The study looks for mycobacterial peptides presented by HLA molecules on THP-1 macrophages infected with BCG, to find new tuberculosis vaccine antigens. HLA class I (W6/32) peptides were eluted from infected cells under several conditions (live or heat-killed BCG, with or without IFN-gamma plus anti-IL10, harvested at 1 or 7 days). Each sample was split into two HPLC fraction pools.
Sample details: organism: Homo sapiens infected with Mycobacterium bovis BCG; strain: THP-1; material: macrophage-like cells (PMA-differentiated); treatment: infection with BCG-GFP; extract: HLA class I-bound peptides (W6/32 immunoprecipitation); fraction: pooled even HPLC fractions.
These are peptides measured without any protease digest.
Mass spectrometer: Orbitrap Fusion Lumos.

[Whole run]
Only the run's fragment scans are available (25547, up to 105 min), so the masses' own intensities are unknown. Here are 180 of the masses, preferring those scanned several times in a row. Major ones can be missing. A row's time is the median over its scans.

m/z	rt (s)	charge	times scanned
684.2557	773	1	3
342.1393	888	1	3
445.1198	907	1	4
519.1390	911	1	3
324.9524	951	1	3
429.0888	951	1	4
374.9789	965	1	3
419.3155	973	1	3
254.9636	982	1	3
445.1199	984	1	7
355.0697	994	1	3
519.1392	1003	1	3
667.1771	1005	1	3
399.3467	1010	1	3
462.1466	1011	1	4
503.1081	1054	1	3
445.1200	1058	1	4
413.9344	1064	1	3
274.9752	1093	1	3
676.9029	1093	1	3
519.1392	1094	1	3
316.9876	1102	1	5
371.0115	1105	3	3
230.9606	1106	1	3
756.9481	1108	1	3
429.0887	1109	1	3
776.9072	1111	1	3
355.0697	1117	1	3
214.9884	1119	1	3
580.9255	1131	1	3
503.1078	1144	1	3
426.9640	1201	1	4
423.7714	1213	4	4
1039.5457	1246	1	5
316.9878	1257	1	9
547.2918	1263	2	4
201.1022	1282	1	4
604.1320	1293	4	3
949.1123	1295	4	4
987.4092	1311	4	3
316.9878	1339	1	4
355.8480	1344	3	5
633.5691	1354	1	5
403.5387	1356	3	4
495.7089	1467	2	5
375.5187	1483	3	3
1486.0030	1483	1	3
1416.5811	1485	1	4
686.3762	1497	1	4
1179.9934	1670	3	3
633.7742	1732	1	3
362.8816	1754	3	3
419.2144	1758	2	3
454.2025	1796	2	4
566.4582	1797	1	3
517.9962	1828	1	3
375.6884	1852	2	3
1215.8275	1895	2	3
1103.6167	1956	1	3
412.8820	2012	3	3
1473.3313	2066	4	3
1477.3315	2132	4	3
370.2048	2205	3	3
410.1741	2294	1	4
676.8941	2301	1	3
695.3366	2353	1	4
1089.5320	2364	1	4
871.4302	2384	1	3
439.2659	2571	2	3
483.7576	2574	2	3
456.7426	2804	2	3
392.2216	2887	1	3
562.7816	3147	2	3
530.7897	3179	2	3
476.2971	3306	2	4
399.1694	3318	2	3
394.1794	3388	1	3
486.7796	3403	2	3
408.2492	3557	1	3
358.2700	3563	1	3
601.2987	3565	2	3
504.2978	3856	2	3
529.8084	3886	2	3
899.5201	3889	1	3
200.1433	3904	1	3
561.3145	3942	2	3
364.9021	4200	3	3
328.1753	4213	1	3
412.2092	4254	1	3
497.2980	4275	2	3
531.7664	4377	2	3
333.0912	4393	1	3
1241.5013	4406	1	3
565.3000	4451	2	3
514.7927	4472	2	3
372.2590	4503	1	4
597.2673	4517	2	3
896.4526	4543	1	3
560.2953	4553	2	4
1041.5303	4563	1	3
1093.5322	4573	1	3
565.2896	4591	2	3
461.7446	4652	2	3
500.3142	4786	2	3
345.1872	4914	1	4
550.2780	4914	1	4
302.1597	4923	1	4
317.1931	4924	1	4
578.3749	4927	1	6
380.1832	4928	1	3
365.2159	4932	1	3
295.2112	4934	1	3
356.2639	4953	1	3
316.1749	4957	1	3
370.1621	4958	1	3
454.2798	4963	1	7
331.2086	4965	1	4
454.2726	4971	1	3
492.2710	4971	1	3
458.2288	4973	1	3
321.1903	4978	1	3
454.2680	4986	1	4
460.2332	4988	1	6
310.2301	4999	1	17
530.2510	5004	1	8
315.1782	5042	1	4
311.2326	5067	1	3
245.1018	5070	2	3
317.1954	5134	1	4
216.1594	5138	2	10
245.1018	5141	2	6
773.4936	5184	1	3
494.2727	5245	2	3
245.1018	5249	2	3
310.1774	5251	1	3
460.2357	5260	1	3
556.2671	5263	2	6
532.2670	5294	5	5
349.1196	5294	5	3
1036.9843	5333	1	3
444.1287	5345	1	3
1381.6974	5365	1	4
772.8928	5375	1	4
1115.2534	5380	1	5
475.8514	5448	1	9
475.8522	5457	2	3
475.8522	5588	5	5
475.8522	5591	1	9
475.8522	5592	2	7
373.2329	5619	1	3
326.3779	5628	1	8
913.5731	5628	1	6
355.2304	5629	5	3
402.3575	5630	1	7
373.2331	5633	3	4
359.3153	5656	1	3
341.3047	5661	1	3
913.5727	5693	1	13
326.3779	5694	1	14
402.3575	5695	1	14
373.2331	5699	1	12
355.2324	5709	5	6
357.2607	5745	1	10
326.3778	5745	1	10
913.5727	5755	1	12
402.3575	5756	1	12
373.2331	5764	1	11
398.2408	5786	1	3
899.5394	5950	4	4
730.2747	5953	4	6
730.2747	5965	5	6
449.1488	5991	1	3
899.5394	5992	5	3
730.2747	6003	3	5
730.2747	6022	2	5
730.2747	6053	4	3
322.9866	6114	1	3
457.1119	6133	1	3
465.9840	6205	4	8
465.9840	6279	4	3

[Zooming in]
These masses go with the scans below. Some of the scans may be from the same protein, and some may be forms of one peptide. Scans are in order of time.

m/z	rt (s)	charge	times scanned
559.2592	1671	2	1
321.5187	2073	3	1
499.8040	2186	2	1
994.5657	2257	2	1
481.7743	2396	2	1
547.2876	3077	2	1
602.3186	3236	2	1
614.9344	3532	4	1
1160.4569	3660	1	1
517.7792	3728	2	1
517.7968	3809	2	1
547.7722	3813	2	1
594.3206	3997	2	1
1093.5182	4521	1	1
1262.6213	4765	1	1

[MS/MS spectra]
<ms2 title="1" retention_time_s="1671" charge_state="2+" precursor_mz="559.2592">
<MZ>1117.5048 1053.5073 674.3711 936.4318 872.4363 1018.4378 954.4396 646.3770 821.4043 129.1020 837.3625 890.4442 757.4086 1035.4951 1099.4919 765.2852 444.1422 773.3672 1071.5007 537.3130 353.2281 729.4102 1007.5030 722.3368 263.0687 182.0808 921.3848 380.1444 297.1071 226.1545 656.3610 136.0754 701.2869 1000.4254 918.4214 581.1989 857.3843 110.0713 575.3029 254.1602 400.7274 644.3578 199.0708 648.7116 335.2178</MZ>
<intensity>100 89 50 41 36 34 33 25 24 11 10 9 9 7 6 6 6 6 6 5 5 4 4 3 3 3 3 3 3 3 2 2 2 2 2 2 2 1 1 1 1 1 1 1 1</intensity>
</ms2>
Best hit: VPRPSHM(+15.99)DY (0.99)
Ion assignments: 182.0808 y1 | 297.1071 y2 | 444.1422 y3 | 581.1989 y4 | 765.2852 y6 | 921.3848 y7 | 1018.4378 y8 | 353.2281 b3 | 537.3130 b5 | 674.3711 b6 | 821.4043 b7 | 936.4318 b8 | 380.1444 y3-CH4SO | 701.2869 y6-CH4SO | 857.3843 y7-CH4SO | 954.4396 y8-CH4SO | 1000.4254 y8-H2O | 335.2178 b3-H2O | 656.3610 b6-H2O | 757.4086 b7-CH4SO | 872.4363 b8-CH4SO | 918.4214 b8-H2O | 646.3770 a6 | 1117.5048 prec | 575.3029 int(PRPSH) | 722.3368 int(PRPSHM(+15.99)) | 110.0713 immonium H | 136.0754 immonium Y

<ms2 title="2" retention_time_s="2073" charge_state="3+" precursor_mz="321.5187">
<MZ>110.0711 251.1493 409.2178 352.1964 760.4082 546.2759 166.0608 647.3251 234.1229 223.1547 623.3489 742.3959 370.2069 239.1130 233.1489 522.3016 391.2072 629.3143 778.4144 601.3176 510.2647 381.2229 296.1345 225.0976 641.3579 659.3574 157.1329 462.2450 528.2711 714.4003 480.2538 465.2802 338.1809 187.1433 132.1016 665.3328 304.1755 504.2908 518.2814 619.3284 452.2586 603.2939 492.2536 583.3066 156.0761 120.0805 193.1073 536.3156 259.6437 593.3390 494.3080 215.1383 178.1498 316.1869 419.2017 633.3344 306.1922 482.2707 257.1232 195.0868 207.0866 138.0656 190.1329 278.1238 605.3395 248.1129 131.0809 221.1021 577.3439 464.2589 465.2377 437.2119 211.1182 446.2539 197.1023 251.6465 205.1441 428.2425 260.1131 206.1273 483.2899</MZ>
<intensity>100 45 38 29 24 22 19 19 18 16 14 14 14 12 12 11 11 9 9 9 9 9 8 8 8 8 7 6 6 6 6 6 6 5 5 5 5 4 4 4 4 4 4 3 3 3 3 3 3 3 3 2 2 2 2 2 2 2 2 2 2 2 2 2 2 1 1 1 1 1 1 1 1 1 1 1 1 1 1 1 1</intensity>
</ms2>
Best hit: ALHSAIHTI (0.99)
Ion assignments: 132.1016 y1 | 233.1489 y2 | 370.2069 y3 | 483.2899 y4 | 641.3579 y6 | 778.4144 y7 | 446.2539 y8++ | 409.2178 b4 | 480.2538 b5 | 593.3390 b6 | 215.1383 y2-H2O | 352.1964 y3-H2O | 465.2802 y4-H2O | 536.3156 y5-H2O | 623.3489 y6-H2O | 760.4082 y7-H2O | 304.1755 b3-H2O | 391.2072 b4-H2O | 462.2450 b5-H2O | 157.1329 a2 | 381.2229 a4 | 452.2586 a5 | 197.1023 int(HS-CO) | 207.0866 int(HS-H2O) | 211.1182 int(HT-CO) | 221.1021 int(HT-H2O) | 223.1547 int(LH-CO) | 225.0976 int(HS) | 239.1130 int(HT) | 251.1493 int(LH) | 278.1238 int(HSA-H2O) | 296.1345 int(HSA) | 338.1809 int(LHS) | 110.0711 immonium H

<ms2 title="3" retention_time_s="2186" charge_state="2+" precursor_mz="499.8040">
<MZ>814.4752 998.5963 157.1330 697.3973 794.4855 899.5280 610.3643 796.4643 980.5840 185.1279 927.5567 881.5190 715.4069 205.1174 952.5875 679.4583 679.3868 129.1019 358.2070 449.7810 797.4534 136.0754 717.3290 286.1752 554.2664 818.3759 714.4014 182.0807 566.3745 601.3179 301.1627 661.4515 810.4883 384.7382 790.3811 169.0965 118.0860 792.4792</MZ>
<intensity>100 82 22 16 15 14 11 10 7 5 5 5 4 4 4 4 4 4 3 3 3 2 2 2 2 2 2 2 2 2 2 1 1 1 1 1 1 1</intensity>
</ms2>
Best hit: ALPRKLDSV (0.99)
Ion assignments: 118.0860 y1 | 205.1174 y2 | 814.4752 y7 | 927.5567 y8 | 185.1279 b2 | 566.3745 b5 | 679.4583 b6 | 794.4855 b7 | 881.5190 b8 | 796.4643 y7-H2O | 797.4534 y7-NH3 | 661.4515 b6-H2O | 157.1330 a2 | 998.5963 prec | 610.3643 int(PRKLD) | 697.3973 int(PRKLDS)

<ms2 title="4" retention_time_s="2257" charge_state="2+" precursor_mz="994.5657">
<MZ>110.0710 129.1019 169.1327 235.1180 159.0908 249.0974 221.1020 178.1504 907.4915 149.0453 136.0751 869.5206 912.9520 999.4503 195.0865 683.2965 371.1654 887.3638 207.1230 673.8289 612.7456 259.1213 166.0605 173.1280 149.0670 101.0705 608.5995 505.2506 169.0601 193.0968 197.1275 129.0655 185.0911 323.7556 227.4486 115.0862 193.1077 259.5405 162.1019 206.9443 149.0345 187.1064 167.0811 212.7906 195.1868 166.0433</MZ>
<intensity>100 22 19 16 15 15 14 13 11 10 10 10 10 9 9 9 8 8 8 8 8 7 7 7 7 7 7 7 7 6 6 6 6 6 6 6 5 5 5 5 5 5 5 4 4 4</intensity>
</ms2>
Best hit: unidentified

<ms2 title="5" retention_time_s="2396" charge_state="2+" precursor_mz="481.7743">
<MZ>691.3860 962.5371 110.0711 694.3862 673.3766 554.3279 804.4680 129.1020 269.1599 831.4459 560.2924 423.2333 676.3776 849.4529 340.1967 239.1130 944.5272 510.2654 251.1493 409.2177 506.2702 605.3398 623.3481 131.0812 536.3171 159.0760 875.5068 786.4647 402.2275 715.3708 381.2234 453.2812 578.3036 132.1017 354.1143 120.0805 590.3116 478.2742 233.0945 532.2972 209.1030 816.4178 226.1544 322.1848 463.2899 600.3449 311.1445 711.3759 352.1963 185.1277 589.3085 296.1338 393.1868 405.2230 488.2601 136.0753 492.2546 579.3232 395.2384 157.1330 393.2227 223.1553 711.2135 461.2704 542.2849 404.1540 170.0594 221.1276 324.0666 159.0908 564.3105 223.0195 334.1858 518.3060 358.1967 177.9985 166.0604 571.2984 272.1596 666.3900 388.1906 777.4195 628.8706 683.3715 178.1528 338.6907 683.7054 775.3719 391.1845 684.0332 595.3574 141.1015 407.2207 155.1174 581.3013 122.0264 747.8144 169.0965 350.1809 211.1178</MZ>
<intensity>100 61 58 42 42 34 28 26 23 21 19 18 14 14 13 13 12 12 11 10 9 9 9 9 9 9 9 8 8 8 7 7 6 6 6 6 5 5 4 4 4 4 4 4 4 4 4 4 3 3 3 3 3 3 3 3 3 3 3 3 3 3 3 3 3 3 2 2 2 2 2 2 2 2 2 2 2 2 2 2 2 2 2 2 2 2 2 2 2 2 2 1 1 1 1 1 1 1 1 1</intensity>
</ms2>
Best hit: SAIHTIAHL (0.99)
Ion assignments: 132.1017 y1 | 269.1599 y2 | 340.1967 y3 | 453.2812 y4 | 554.3279 y5 | 691.3860 y6 | 804.4680 y7 | 875.5068 y8 | 159.0760 b2 | 272.1596 b3 | 409.2177 b4 | 510.2654 b5 | 623.3481 b6 | 694.3862 b7 | 831.4459 b8 | 251.1493 y2-H2O | 322.1848 y3-H2O | 536.3171 y5-H2O | 673.3766 y6-H2O | 786.4647 y7-H2O | 492.2546 b5-H2O | 605.3398 b6-H2O | 676.3776 b7-H2O | 338.6907 b7-H2O++ | 407.2207 b8-H2O++ | 131.0812 a2 | 381.2234 a4 | 595.3574 a6 | 666.3900 a7 | 962.5371 prec | 157.1330 int(AI-CO) | 185.1277 int(AI) | 209.1030 int(AH) | 211.1178 int(HT-CO) | 239.1130 int(HT) | 334.1858 int(IHT-H2O) | 352.1963 int(IHT) | 423.2333 int(AIHT) | 110.0711 immonium H

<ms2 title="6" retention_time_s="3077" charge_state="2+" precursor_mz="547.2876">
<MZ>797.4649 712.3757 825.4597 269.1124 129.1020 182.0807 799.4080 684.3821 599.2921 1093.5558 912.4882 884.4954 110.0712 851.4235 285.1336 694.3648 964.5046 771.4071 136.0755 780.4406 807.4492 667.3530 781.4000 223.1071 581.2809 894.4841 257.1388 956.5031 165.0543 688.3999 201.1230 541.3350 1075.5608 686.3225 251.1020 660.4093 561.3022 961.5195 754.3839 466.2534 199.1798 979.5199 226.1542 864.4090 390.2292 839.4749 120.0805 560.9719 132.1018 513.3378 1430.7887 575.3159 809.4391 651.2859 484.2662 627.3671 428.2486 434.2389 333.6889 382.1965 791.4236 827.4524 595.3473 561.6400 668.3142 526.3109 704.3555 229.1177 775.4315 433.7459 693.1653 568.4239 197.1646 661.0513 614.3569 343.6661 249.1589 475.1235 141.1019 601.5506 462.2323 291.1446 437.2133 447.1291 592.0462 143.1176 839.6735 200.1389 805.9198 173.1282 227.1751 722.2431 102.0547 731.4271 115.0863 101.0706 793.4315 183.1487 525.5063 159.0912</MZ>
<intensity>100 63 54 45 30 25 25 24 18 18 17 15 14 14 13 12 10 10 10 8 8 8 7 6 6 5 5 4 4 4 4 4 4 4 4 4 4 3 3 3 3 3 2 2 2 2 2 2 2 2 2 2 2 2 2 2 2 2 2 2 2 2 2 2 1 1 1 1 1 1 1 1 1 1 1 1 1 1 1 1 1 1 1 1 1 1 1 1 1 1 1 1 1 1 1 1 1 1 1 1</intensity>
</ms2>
Best hit: HFKADLISY (0.99)
Ion assignments: 182.0807 y1 | 269.1124 y2 | 382.1965 y3 | 809.4391 y7 | 956.5031 y8 | 285.1336 b2 | 484.2662 b4 | 599.2921 b5 | 712.3757 b6 | 825.4597 b7 | 912.4882 b8 | 251.1020 y2-H2O | 791.4236 y7-H2O | 466.2534 b4-H2O | 581.2809 b5-H2O | 291.1446 b5-H2O++ | 694.3648 b6-H2O | 807.4492 b7-H2O | 894.4841 b8-H2O | 257.1388 a2 | 684.3821 a6 | 797.4649 a7 | 884.4954 a8 | 173.1282 int(IS-CO) | 199.1798 int(LI-CO) | 200.1389 int(KA) | 201.1230 int(IS) | 227.1751 int(LI) | 229.1177 int(DL) | 428.2486 int(KADL) | 462.2323 int(FKAD) | 110.0712 immonium H | 120.0805 immonium F | 136.0755 immonium Y

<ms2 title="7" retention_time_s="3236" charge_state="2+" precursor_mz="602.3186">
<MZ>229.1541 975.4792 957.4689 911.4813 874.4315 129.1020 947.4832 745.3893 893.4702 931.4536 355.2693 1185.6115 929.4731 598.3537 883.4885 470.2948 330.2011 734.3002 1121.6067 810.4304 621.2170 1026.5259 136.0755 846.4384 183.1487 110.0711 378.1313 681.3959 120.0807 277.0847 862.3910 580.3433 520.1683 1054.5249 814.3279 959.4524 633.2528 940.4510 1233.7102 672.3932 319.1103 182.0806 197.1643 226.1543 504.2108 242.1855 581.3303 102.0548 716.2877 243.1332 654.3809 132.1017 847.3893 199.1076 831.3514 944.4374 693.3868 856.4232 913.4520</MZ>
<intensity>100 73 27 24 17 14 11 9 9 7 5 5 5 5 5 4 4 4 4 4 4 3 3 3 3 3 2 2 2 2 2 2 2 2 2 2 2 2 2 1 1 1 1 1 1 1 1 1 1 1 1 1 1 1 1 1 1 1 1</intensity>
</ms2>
Best hit: KLLDQM(+15.99)ETPL (0.99)
Ion assignments: 132.1017 y1 | 229.1541 y2 | 330.2011 y3 | 242.1855 b2 | 355.2693 b3 | 470.2948 b4 | 598.3537 b5 | 745.3893 b6 | 874.4315 b7 | 975.4792 b8 | 831.3514 y7-H2O | 944.4374 y8-H2O | 580.3433 b5-H2O | 581.3303 b5-NH3 | 681.3959 b6-CH4SO | 810.4304 b7-CH4SO | 856.4232 b7-H2O | 911.4813 b8-CH4SO | 957.4689 b8-H2O | 1054.5249 b9-H2O | 846.4384 a7 | 947.4832 a8 | 199.1076 int(TP) | 277.0847 int(M(+15.99)E) | 378.1313 int(M(+15.99)ET) | 504.2108 int(LDQM(+15.99)) | 520.1683 int(DQM(+15.99)E) | 102.0548 immonium E

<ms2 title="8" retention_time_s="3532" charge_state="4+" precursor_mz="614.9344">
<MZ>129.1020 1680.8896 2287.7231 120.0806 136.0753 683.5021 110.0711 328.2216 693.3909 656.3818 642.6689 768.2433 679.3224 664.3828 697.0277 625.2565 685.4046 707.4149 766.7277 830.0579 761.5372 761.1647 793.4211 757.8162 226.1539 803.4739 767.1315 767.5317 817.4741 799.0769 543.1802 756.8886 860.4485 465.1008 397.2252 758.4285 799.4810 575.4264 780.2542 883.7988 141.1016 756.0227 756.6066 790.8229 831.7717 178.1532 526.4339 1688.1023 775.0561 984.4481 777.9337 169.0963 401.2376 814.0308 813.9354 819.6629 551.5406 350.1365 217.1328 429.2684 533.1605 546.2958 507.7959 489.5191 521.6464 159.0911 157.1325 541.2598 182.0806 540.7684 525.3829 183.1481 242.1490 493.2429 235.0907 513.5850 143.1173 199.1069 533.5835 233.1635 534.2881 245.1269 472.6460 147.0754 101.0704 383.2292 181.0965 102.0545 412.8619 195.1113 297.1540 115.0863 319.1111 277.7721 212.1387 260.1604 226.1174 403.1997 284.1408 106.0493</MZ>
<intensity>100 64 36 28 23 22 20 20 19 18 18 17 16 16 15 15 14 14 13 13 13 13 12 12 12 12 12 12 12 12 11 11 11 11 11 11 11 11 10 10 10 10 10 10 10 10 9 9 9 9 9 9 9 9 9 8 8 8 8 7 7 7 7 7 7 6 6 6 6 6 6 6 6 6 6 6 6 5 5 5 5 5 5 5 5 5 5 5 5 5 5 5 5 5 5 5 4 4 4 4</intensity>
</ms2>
Best hit: no confident match

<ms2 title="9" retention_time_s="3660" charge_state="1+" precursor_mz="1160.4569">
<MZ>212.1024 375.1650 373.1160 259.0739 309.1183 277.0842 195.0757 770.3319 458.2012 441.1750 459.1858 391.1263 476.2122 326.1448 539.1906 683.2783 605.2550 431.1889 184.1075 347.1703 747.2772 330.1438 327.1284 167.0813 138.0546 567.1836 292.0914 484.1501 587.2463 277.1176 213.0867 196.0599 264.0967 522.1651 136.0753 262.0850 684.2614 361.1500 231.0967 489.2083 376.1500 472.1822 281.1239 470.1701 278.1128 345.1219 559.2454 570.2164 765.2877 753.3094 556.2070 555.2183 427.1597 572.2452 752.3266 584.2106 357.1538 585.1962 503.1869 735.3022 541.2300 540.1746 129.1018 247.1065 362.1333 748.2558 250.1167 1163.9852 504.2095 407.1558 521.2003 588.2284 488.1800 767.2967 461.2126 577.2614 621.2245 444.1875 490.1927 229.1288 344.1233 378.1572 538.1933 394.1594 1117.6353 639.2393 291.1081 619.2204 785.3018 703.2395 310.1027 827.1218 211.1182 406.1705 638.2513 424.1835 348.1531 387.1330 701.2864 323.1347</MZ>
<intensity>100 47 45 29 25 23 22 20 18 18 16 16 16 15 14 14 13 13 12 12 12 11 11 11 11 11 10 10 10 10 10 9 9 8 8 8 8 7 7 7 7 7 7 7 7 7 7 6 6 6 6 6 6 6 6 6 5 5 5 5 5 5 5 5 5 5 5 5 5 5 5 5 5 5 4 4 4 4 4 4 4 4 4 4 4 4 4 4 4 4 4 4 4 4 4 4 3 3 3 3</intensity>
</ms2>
Best hit: EM(+15.99)NPNYTEF (0.90)
Ion assignments: 559.2454 y4 | 770.3319 y6 | 277.0842 b2 | 391.1263 b3 | 488.1800 b4 | 765.2877 b6 | 277.1176 y2-H2O | 541.2300 y4-H2O | 752.3266 y6-H2O | 753.3094 y6-NH3 | 213.0867 b2-CH4SO | 327.1284 b3-CH4SO | 424.1835 b4-CH4SO | 470.1701 b4-H2O | 584.2106 b5-H2O | 585.1962 b5-NH3 | 701.2864 b6-CH4SO | 747.2772 b6-H2O | 748.2558 b6-NH3 | 136.0753 immonium Y

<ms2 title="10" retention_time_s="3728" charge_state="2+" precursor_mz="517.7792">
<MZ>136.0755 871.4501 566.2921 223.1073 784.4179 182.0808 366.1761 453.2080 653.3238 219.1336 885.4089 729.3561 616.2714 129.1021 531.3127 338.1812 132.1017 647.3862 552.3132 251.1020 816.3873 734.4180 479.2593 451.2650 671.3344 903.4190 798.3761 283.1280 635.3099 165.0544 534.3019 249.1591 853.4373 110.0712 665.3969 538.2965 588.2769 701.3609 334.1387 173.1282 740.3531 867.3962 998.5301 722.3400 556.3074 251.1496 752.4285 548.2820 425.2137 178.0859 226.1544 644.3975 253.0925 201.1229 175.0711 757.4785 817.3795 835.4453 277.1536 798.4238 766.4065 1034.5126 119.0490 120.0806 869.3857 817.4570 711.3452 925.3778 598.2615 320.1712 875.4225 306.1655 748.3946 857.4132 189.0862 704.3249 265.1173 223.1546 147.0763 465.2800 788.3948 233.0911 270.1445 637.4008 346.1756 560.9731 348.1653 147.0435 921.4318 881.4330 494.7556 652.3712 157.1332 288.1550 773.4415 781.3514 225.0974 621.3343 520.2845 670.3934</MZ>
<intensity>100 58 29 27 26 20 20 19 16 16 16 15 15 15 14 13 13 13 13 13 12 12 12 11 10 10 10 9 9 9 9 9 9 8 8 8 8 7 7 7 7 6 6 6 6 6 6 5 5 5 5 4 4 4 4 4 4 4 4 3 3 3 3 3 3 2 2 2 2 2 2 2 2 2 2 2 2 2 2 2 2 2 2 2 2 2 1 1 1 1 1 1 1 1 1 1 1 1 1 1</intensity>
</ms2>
Best hit: SLHLTLSTY (0.99)
Ion assignments: 182.0808 y1 | 283.1280 y2 | 201.1229 b2 | 338.1812 b3 | 451.2650 b4 | 552.3132 b5 | 665.3969 b6 | 752.4285 b7 | 265.1173 y2-H2O | 320.1712 b3-H2O | 534.3019 b5-H2O | 647.3862 b6-H2O | 734.4180 b7-H2O | 173.1282 a2 | 637.4008 a6 | 465.2800 int(LHLT) | 110.0712 immonium H | 136.0755 immonium Y
Probable co-eluting peptide: YSLDHISSL, charge 2, m/z 517.76; its peaks: 132.1017 y1 | 219.1336 y2 | 251.1020 b2 | 306.1655 y3 | 556.3074 y5 | 616.2714 b5 | 671.3344 y6 | 729.3561 b6 | 784.4179 y7 | 816.3873 b7 | 871.4501 y8 | 903.4190 b8

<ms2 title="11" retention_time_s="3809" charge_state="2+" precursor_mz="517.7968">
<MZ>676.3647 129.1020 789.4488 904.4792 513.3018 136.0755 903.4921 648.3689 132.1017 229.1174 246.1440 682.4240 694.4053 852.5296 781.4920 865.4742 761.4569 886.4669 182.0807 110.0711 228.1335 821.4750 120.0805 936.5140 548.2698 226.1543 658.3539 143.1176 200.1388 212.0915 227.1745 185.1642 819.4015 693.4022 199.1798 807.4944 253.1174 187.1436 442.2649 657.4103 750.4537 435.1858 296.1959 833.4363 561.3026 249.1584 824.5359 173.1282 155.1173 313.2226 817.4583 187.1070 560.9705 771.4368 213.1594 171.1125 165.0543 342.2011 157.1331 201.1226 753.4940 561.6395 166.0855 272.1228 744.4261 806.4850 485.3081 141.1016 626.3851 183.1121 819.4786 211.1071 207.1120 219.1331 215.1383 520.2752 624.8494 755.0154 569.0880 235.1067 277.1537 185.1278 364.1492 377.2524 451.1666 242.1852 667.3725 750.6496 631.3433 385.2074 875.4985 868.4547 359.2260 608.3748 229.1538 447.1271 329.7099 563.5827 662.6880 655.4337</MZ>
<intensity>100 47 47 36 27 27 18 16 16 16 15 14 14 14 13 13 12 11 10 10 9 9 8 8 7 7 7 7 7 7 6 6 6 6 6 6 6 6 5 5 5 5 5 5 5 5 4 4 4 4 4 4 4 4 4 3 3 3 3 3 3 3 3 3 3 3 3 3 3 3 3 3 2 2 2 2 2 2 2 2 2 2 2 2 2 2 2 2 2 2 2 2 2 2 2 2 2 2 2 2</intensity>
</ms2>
Best hit: KLAEAYLNL (0.99)
Ion assignments: 132.1017 y1 | 246.1440 y2 | 359.2260 y3 | 242.1852 b2 | 313.2226 b3 | 442.2649 b4 | 513.3018 b5 | 676.3647 b6 | 789.4488 b7 | 903.4921 b8 | 228.1335 y2-H2O | 229.1174 y2-NH3 | 342.2011 y3-NH3 | 296.1959 b3-NH3 | 658.3539 b6-H2O | 771.4368 b7-H2O | 886.4669 b8-NH3 | 485.3081 a5 | 648.3689 a6 | 761.4569 a7 | 875.4985 a8 | 272.1228 int(AEA) | 364.1492 int(EAY) | 385.2074 int(LAEA) | 435.1858 int(AEAY) | 136.0755 immonium Y

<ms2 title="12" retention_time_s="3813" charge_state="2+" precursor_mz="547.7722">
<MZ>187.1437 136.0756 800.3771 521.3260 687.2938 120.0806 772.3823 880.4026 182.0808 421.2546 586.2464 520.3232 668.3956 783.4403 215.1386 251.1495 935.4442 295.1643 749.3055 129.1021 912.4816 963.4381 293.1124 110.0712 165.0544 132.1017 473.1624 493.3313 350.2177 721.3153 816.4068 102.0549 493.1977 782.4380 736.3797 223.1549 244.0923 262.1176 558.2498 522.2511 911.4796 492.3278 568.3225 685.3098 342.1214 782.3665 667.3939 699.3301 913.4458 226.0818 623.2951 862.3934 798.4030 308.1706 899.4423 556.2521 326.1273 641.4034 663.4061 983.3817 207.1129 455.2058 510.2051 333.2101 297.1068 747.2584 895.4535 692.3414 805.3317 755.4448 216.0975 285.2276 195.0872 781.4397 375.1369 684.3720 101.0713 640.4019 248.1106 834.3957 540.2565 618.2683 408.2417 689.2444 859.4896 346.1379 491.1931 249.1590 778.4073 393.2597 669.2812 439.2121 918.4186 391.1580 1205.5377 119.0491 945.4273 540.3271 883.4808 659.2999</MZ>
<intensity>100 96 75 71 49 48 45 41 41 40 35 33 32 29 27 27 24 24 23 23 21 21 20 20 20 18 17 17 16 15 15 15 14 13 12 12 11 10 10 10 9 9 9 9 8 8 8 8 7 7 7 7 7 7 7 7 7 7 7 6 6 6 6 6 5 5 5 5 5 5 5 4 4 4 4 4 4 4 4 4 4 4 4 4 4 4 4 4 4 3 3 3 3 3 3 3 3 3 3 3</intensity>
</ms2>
Best hit: TLMGHM(+15.99)LYL (0.95)
Ion assignments: 132.1017 y1 | 295.1643 y2 | 692.3414 y5 | 880.4026 y7 | 215.1386 b2 | 540.2565 b5 | 687.2938 b6 | 800.3771 b7 | 963.4381 b8 | 816.4068 y7-CH4SO | 522.2511 b5-H2O | 623.2951 b6-CH4SO | 669.2812 b6-H2O | 736.3797 b7-CH4SO | 782.3665 b7-H2O | 899.4423 b8-CH4SO | 945.4273 b8-H2O | 187.1437 a2 | 659.2999 a6 | 772.3823 a7 | 935.4442 a8 | 326.1273 int(MGH) | 342.1214 int(GHM(+15.99)) | 439.2121 int(LMGH) | 455.2058 int(GHM(+15.99)L) | 473.1624 int(MGHM(+15.99)) | 110.0712 immonium H | 136.0756 immonium Y

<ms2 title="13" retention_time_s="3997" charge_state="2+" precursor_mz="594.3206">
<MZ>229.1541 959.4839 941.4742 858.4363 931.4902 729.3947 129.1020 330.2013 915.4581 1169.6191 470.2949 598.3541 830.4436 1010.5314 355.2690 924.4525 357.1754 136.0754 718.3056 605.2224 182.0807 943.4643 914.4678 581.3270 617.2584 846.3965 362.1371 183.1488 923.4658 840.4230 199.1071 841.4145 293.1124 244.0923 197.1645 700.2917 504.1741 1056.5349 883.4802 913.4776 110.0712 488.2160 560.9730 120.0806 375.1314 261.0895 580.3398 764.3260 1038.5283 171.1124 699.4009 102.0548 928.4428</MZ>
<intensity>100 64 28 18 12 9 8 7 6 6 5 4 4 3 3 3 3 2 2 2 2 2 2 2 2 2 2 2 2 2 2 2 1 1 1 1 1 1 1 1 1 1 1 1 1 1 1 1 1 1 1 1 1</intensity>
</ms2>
Relative to scan 7, this peptide measures about 16.00 Da lighter. Recurring here: that scan's b3, b4, b5, y2 and y3. Shifted by that mass: that scan's b6 to 729.3947, b7 to 858.4363, b8 to 959.4839.
Best hit: KLLDQMETPL (0.99)
Ion assignments: 229.1541 y2 | 330.2013 y3 | 355.2690 b3 | 470.2949 b4 | 598.3541 b5 | 729.3947 b6 | 858.4363 b7 | 959.4839 b8 | 1056.5349 b9 | 928.4428 y8-H2O | 580.3398 b5-H2O | 581.3270 b5-NH3 | 840.4230 b7-H2O | 841.4145 b7-NH3 | 941.4742 b8-H2O | 1038.5283 b9-H2O | 830.4436 a7 | 931.4902 a8 | 171.1124 int(TP-CO) | 199.1071 int(TP) | 244.0923 int(DQ) | 261.0895 int(ME) | 357.1754 int(LDQ) | 362.1371 int(MET) | 375.1314 int(DQM) | 488.2160 int(LDQM) | 504.1741 int(DQME) | 102.0548 immonium E

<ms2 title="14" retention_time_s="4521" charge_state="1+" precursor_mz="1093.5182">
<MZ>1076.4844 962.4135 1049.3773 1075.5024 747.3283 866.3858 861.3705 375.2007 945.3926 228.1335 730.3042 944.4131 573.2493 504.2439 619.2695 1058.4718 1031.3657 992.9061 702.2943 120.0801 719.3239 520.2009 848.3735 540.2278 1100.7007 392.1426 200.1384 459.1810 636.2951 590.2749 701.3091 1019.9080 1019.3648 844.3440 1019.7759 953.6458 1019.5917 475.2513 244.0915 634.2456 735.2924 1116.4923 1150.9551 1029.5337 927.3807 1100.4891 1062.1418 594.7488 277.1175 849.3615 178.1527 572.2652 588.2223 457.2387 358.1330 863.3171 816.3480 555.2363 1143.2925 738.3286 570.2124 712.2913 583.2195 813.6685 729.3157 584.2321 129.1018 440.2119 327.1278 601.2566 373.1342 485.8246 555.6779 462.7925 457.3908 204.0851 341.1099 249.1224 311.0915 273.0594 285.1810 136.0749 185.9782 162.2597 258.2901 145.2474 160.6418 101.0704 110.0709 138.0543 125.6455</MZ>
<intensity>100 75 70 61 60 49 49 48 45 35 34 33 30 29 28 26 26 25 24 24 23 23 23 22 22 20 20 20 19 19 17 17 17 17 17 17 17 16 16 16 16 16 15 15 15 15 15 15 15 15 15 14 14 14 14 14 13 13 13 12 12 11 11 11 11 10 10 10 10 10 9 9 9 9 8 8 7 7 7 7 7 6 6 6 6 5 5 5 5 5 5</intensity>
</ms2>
Best hit: NLFEDQNTL (0.99)
Ion assignments: 475.2513 y4 | 590.2749 y5 | 719.3239 y6 | 866.3858 y7 | 228.1335 b2 | 375.2007 b3 | 504.2439 b4 | 619.2695 b5 | 747.3283 b6 | 861.3705 b7 | 962.4135 b8 | 457.2387 y4-H2O | 572.2652 y5-H2O | 573.2493 y5-NH3 | 701.3091 y6-H2O | 702.2943 y6-NH3 | 848.3735 y7-H2O | 849.3615 y7-NH3 | 601.2566 b5-H2O | 729.3157 b6-H2O | 730.3042 b6-NH3 | 844.3440 b7-NH3 | 944.4131 b8-H2O | 945.3926 b8-NH3 | 200.1384 a2 | 1075.5024 prec-H2O | 1076.4844 prec-NH3 | 244.0915 int(DQ) | 249.1224 int(FE-CO) | 277.1175 int(FE) | 358.1330 int(DQN) | 373.1342 int(EDQ) | 392.1426 int(FED) | 459.1810 int(DQNT) | 520.2009 int(FEDQ) | 101.0704 immonium Q | 120.0801 immonium F

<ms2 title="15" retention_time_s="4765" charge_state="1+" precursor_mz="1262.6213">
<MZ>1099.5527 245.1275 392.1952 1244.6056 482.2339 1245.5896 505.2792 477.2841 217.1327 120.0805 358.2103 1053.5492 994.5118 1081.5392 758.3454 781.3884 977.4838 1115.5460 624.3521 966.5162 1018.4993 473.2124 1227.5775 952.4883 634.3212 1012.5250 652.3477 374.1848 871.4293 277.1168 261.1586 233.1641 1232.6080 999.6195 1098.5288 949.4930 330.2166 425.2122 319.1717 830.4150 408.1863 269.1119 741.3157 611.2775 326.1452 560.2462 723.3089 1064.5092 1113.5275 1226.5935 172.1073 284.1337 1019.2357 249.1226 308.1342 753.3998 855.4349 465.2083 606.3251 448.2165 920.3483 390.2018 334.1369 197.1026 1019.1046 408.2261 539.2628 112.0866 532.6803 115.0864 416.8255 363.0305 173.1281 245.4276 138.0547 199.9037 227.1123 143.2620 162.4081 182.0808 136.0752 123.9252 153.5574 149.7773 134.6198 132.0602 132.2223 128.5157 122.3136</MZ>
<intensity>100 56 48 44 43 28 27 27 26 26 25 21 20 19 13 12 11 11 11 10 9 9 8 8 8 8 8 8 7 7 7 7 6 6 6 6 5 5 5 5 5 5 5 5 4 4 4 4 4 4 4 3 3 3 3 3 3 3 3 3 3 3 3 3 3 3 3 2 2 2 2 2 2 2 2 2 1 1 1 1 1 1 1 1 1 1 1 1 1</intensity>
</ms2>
Best hit: FPFIFEGRSY (0.99)
Ion assignments: 182.0808 y1 | 269.1119 y2 | 425.2122 y3 | 482.2339 y4 | 611.2775 y5 | 758.3454 y6 | 871.4293 y7 | 1018.4993 y8 | 1115.5460 y9 | 245.1275 b2 | 392.1952 b3 | 505.2792 b4 | 652.3477 b5 | 781.3884 b6 | 994.5118 b8 | 1081.5392 b9 | 741.3157 y6-NH3 | 1098.5288 y9-NH3 | 977.4838 b8-NH3 | 1064.5092 b9-NH3 | 217.1327 a2 | 477.2841 a4 | 624.3521 a5 | 966.5162 a8 | 1053.5492 a9 | 1244.6056 prec-H2O | 1245.5896 prec-NH3 | 233.1641 int(FI-CO) | 249.1226 int(FE-CO) | 261.1586 int(FI) | 277.1168 int(FE) | 334.1369 int(FEG) | 358.2103 int(PFI) | 390.2018 int(IFE) | 408.2261 int(FIF) | 634.3212 int(PFIFE) | 112.0866 immonium R-NH3 | 120.0805 immonium F | 136.0752 immonium Y

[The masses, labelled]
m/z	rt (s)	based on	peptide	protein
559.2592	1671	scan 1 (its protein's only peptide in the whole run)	VPRPSHM(+15.99)DY	GREB1 (rests on one peptide)
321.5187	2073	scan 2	ALHSAIHTI	CYBB
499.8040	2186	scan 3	ALPRKLDSV	MMP9
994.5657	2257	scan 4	unassigned	-
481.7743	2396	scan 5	SAIHTIAHL	CYBB
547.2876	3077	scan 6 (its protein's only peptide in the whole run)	HFKADLISY	TDP1 (rests on one peptide)
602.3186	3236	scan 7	KLLDQM(+15.99)ETPL	CTSG
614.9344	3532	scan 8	unassigned	-
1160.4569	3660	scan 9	EM(+15.99)NPNYTEF	GSK3B (or a close relative)
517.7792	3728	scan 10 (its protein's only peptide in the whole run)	SLHLTLSTY	RIOX1 (rests on one peptide)
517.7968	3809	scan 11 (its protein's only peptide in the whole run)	KLAEAYLNL	C8orf76 (or a close relative) (rests on one peptide)
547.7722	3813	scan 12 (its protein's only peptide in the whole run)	TLMGHM(+15.99)LYL	HBS1L (rests on one peptide)
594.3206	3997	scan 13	KLLDQMETPL	CTSG
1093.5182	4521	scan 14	NLFEDQNTL	CSE1L
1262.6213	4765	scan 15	FPFIFEGRSY	MMP9

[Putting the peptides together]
- Scans 2 and 5: 2 peptides of NADPH oxidase 2 (CYBB, P04839, Homo sapiens). These scans cover residues 109-120 of its 570 residues.
- Scans 3 and 15: 2 peptides of Matrix metalloproteinase-9 (MMP9, P14780, Homo sapiens). These scans cover residues 232-241 and 562-570 of its 707 residues.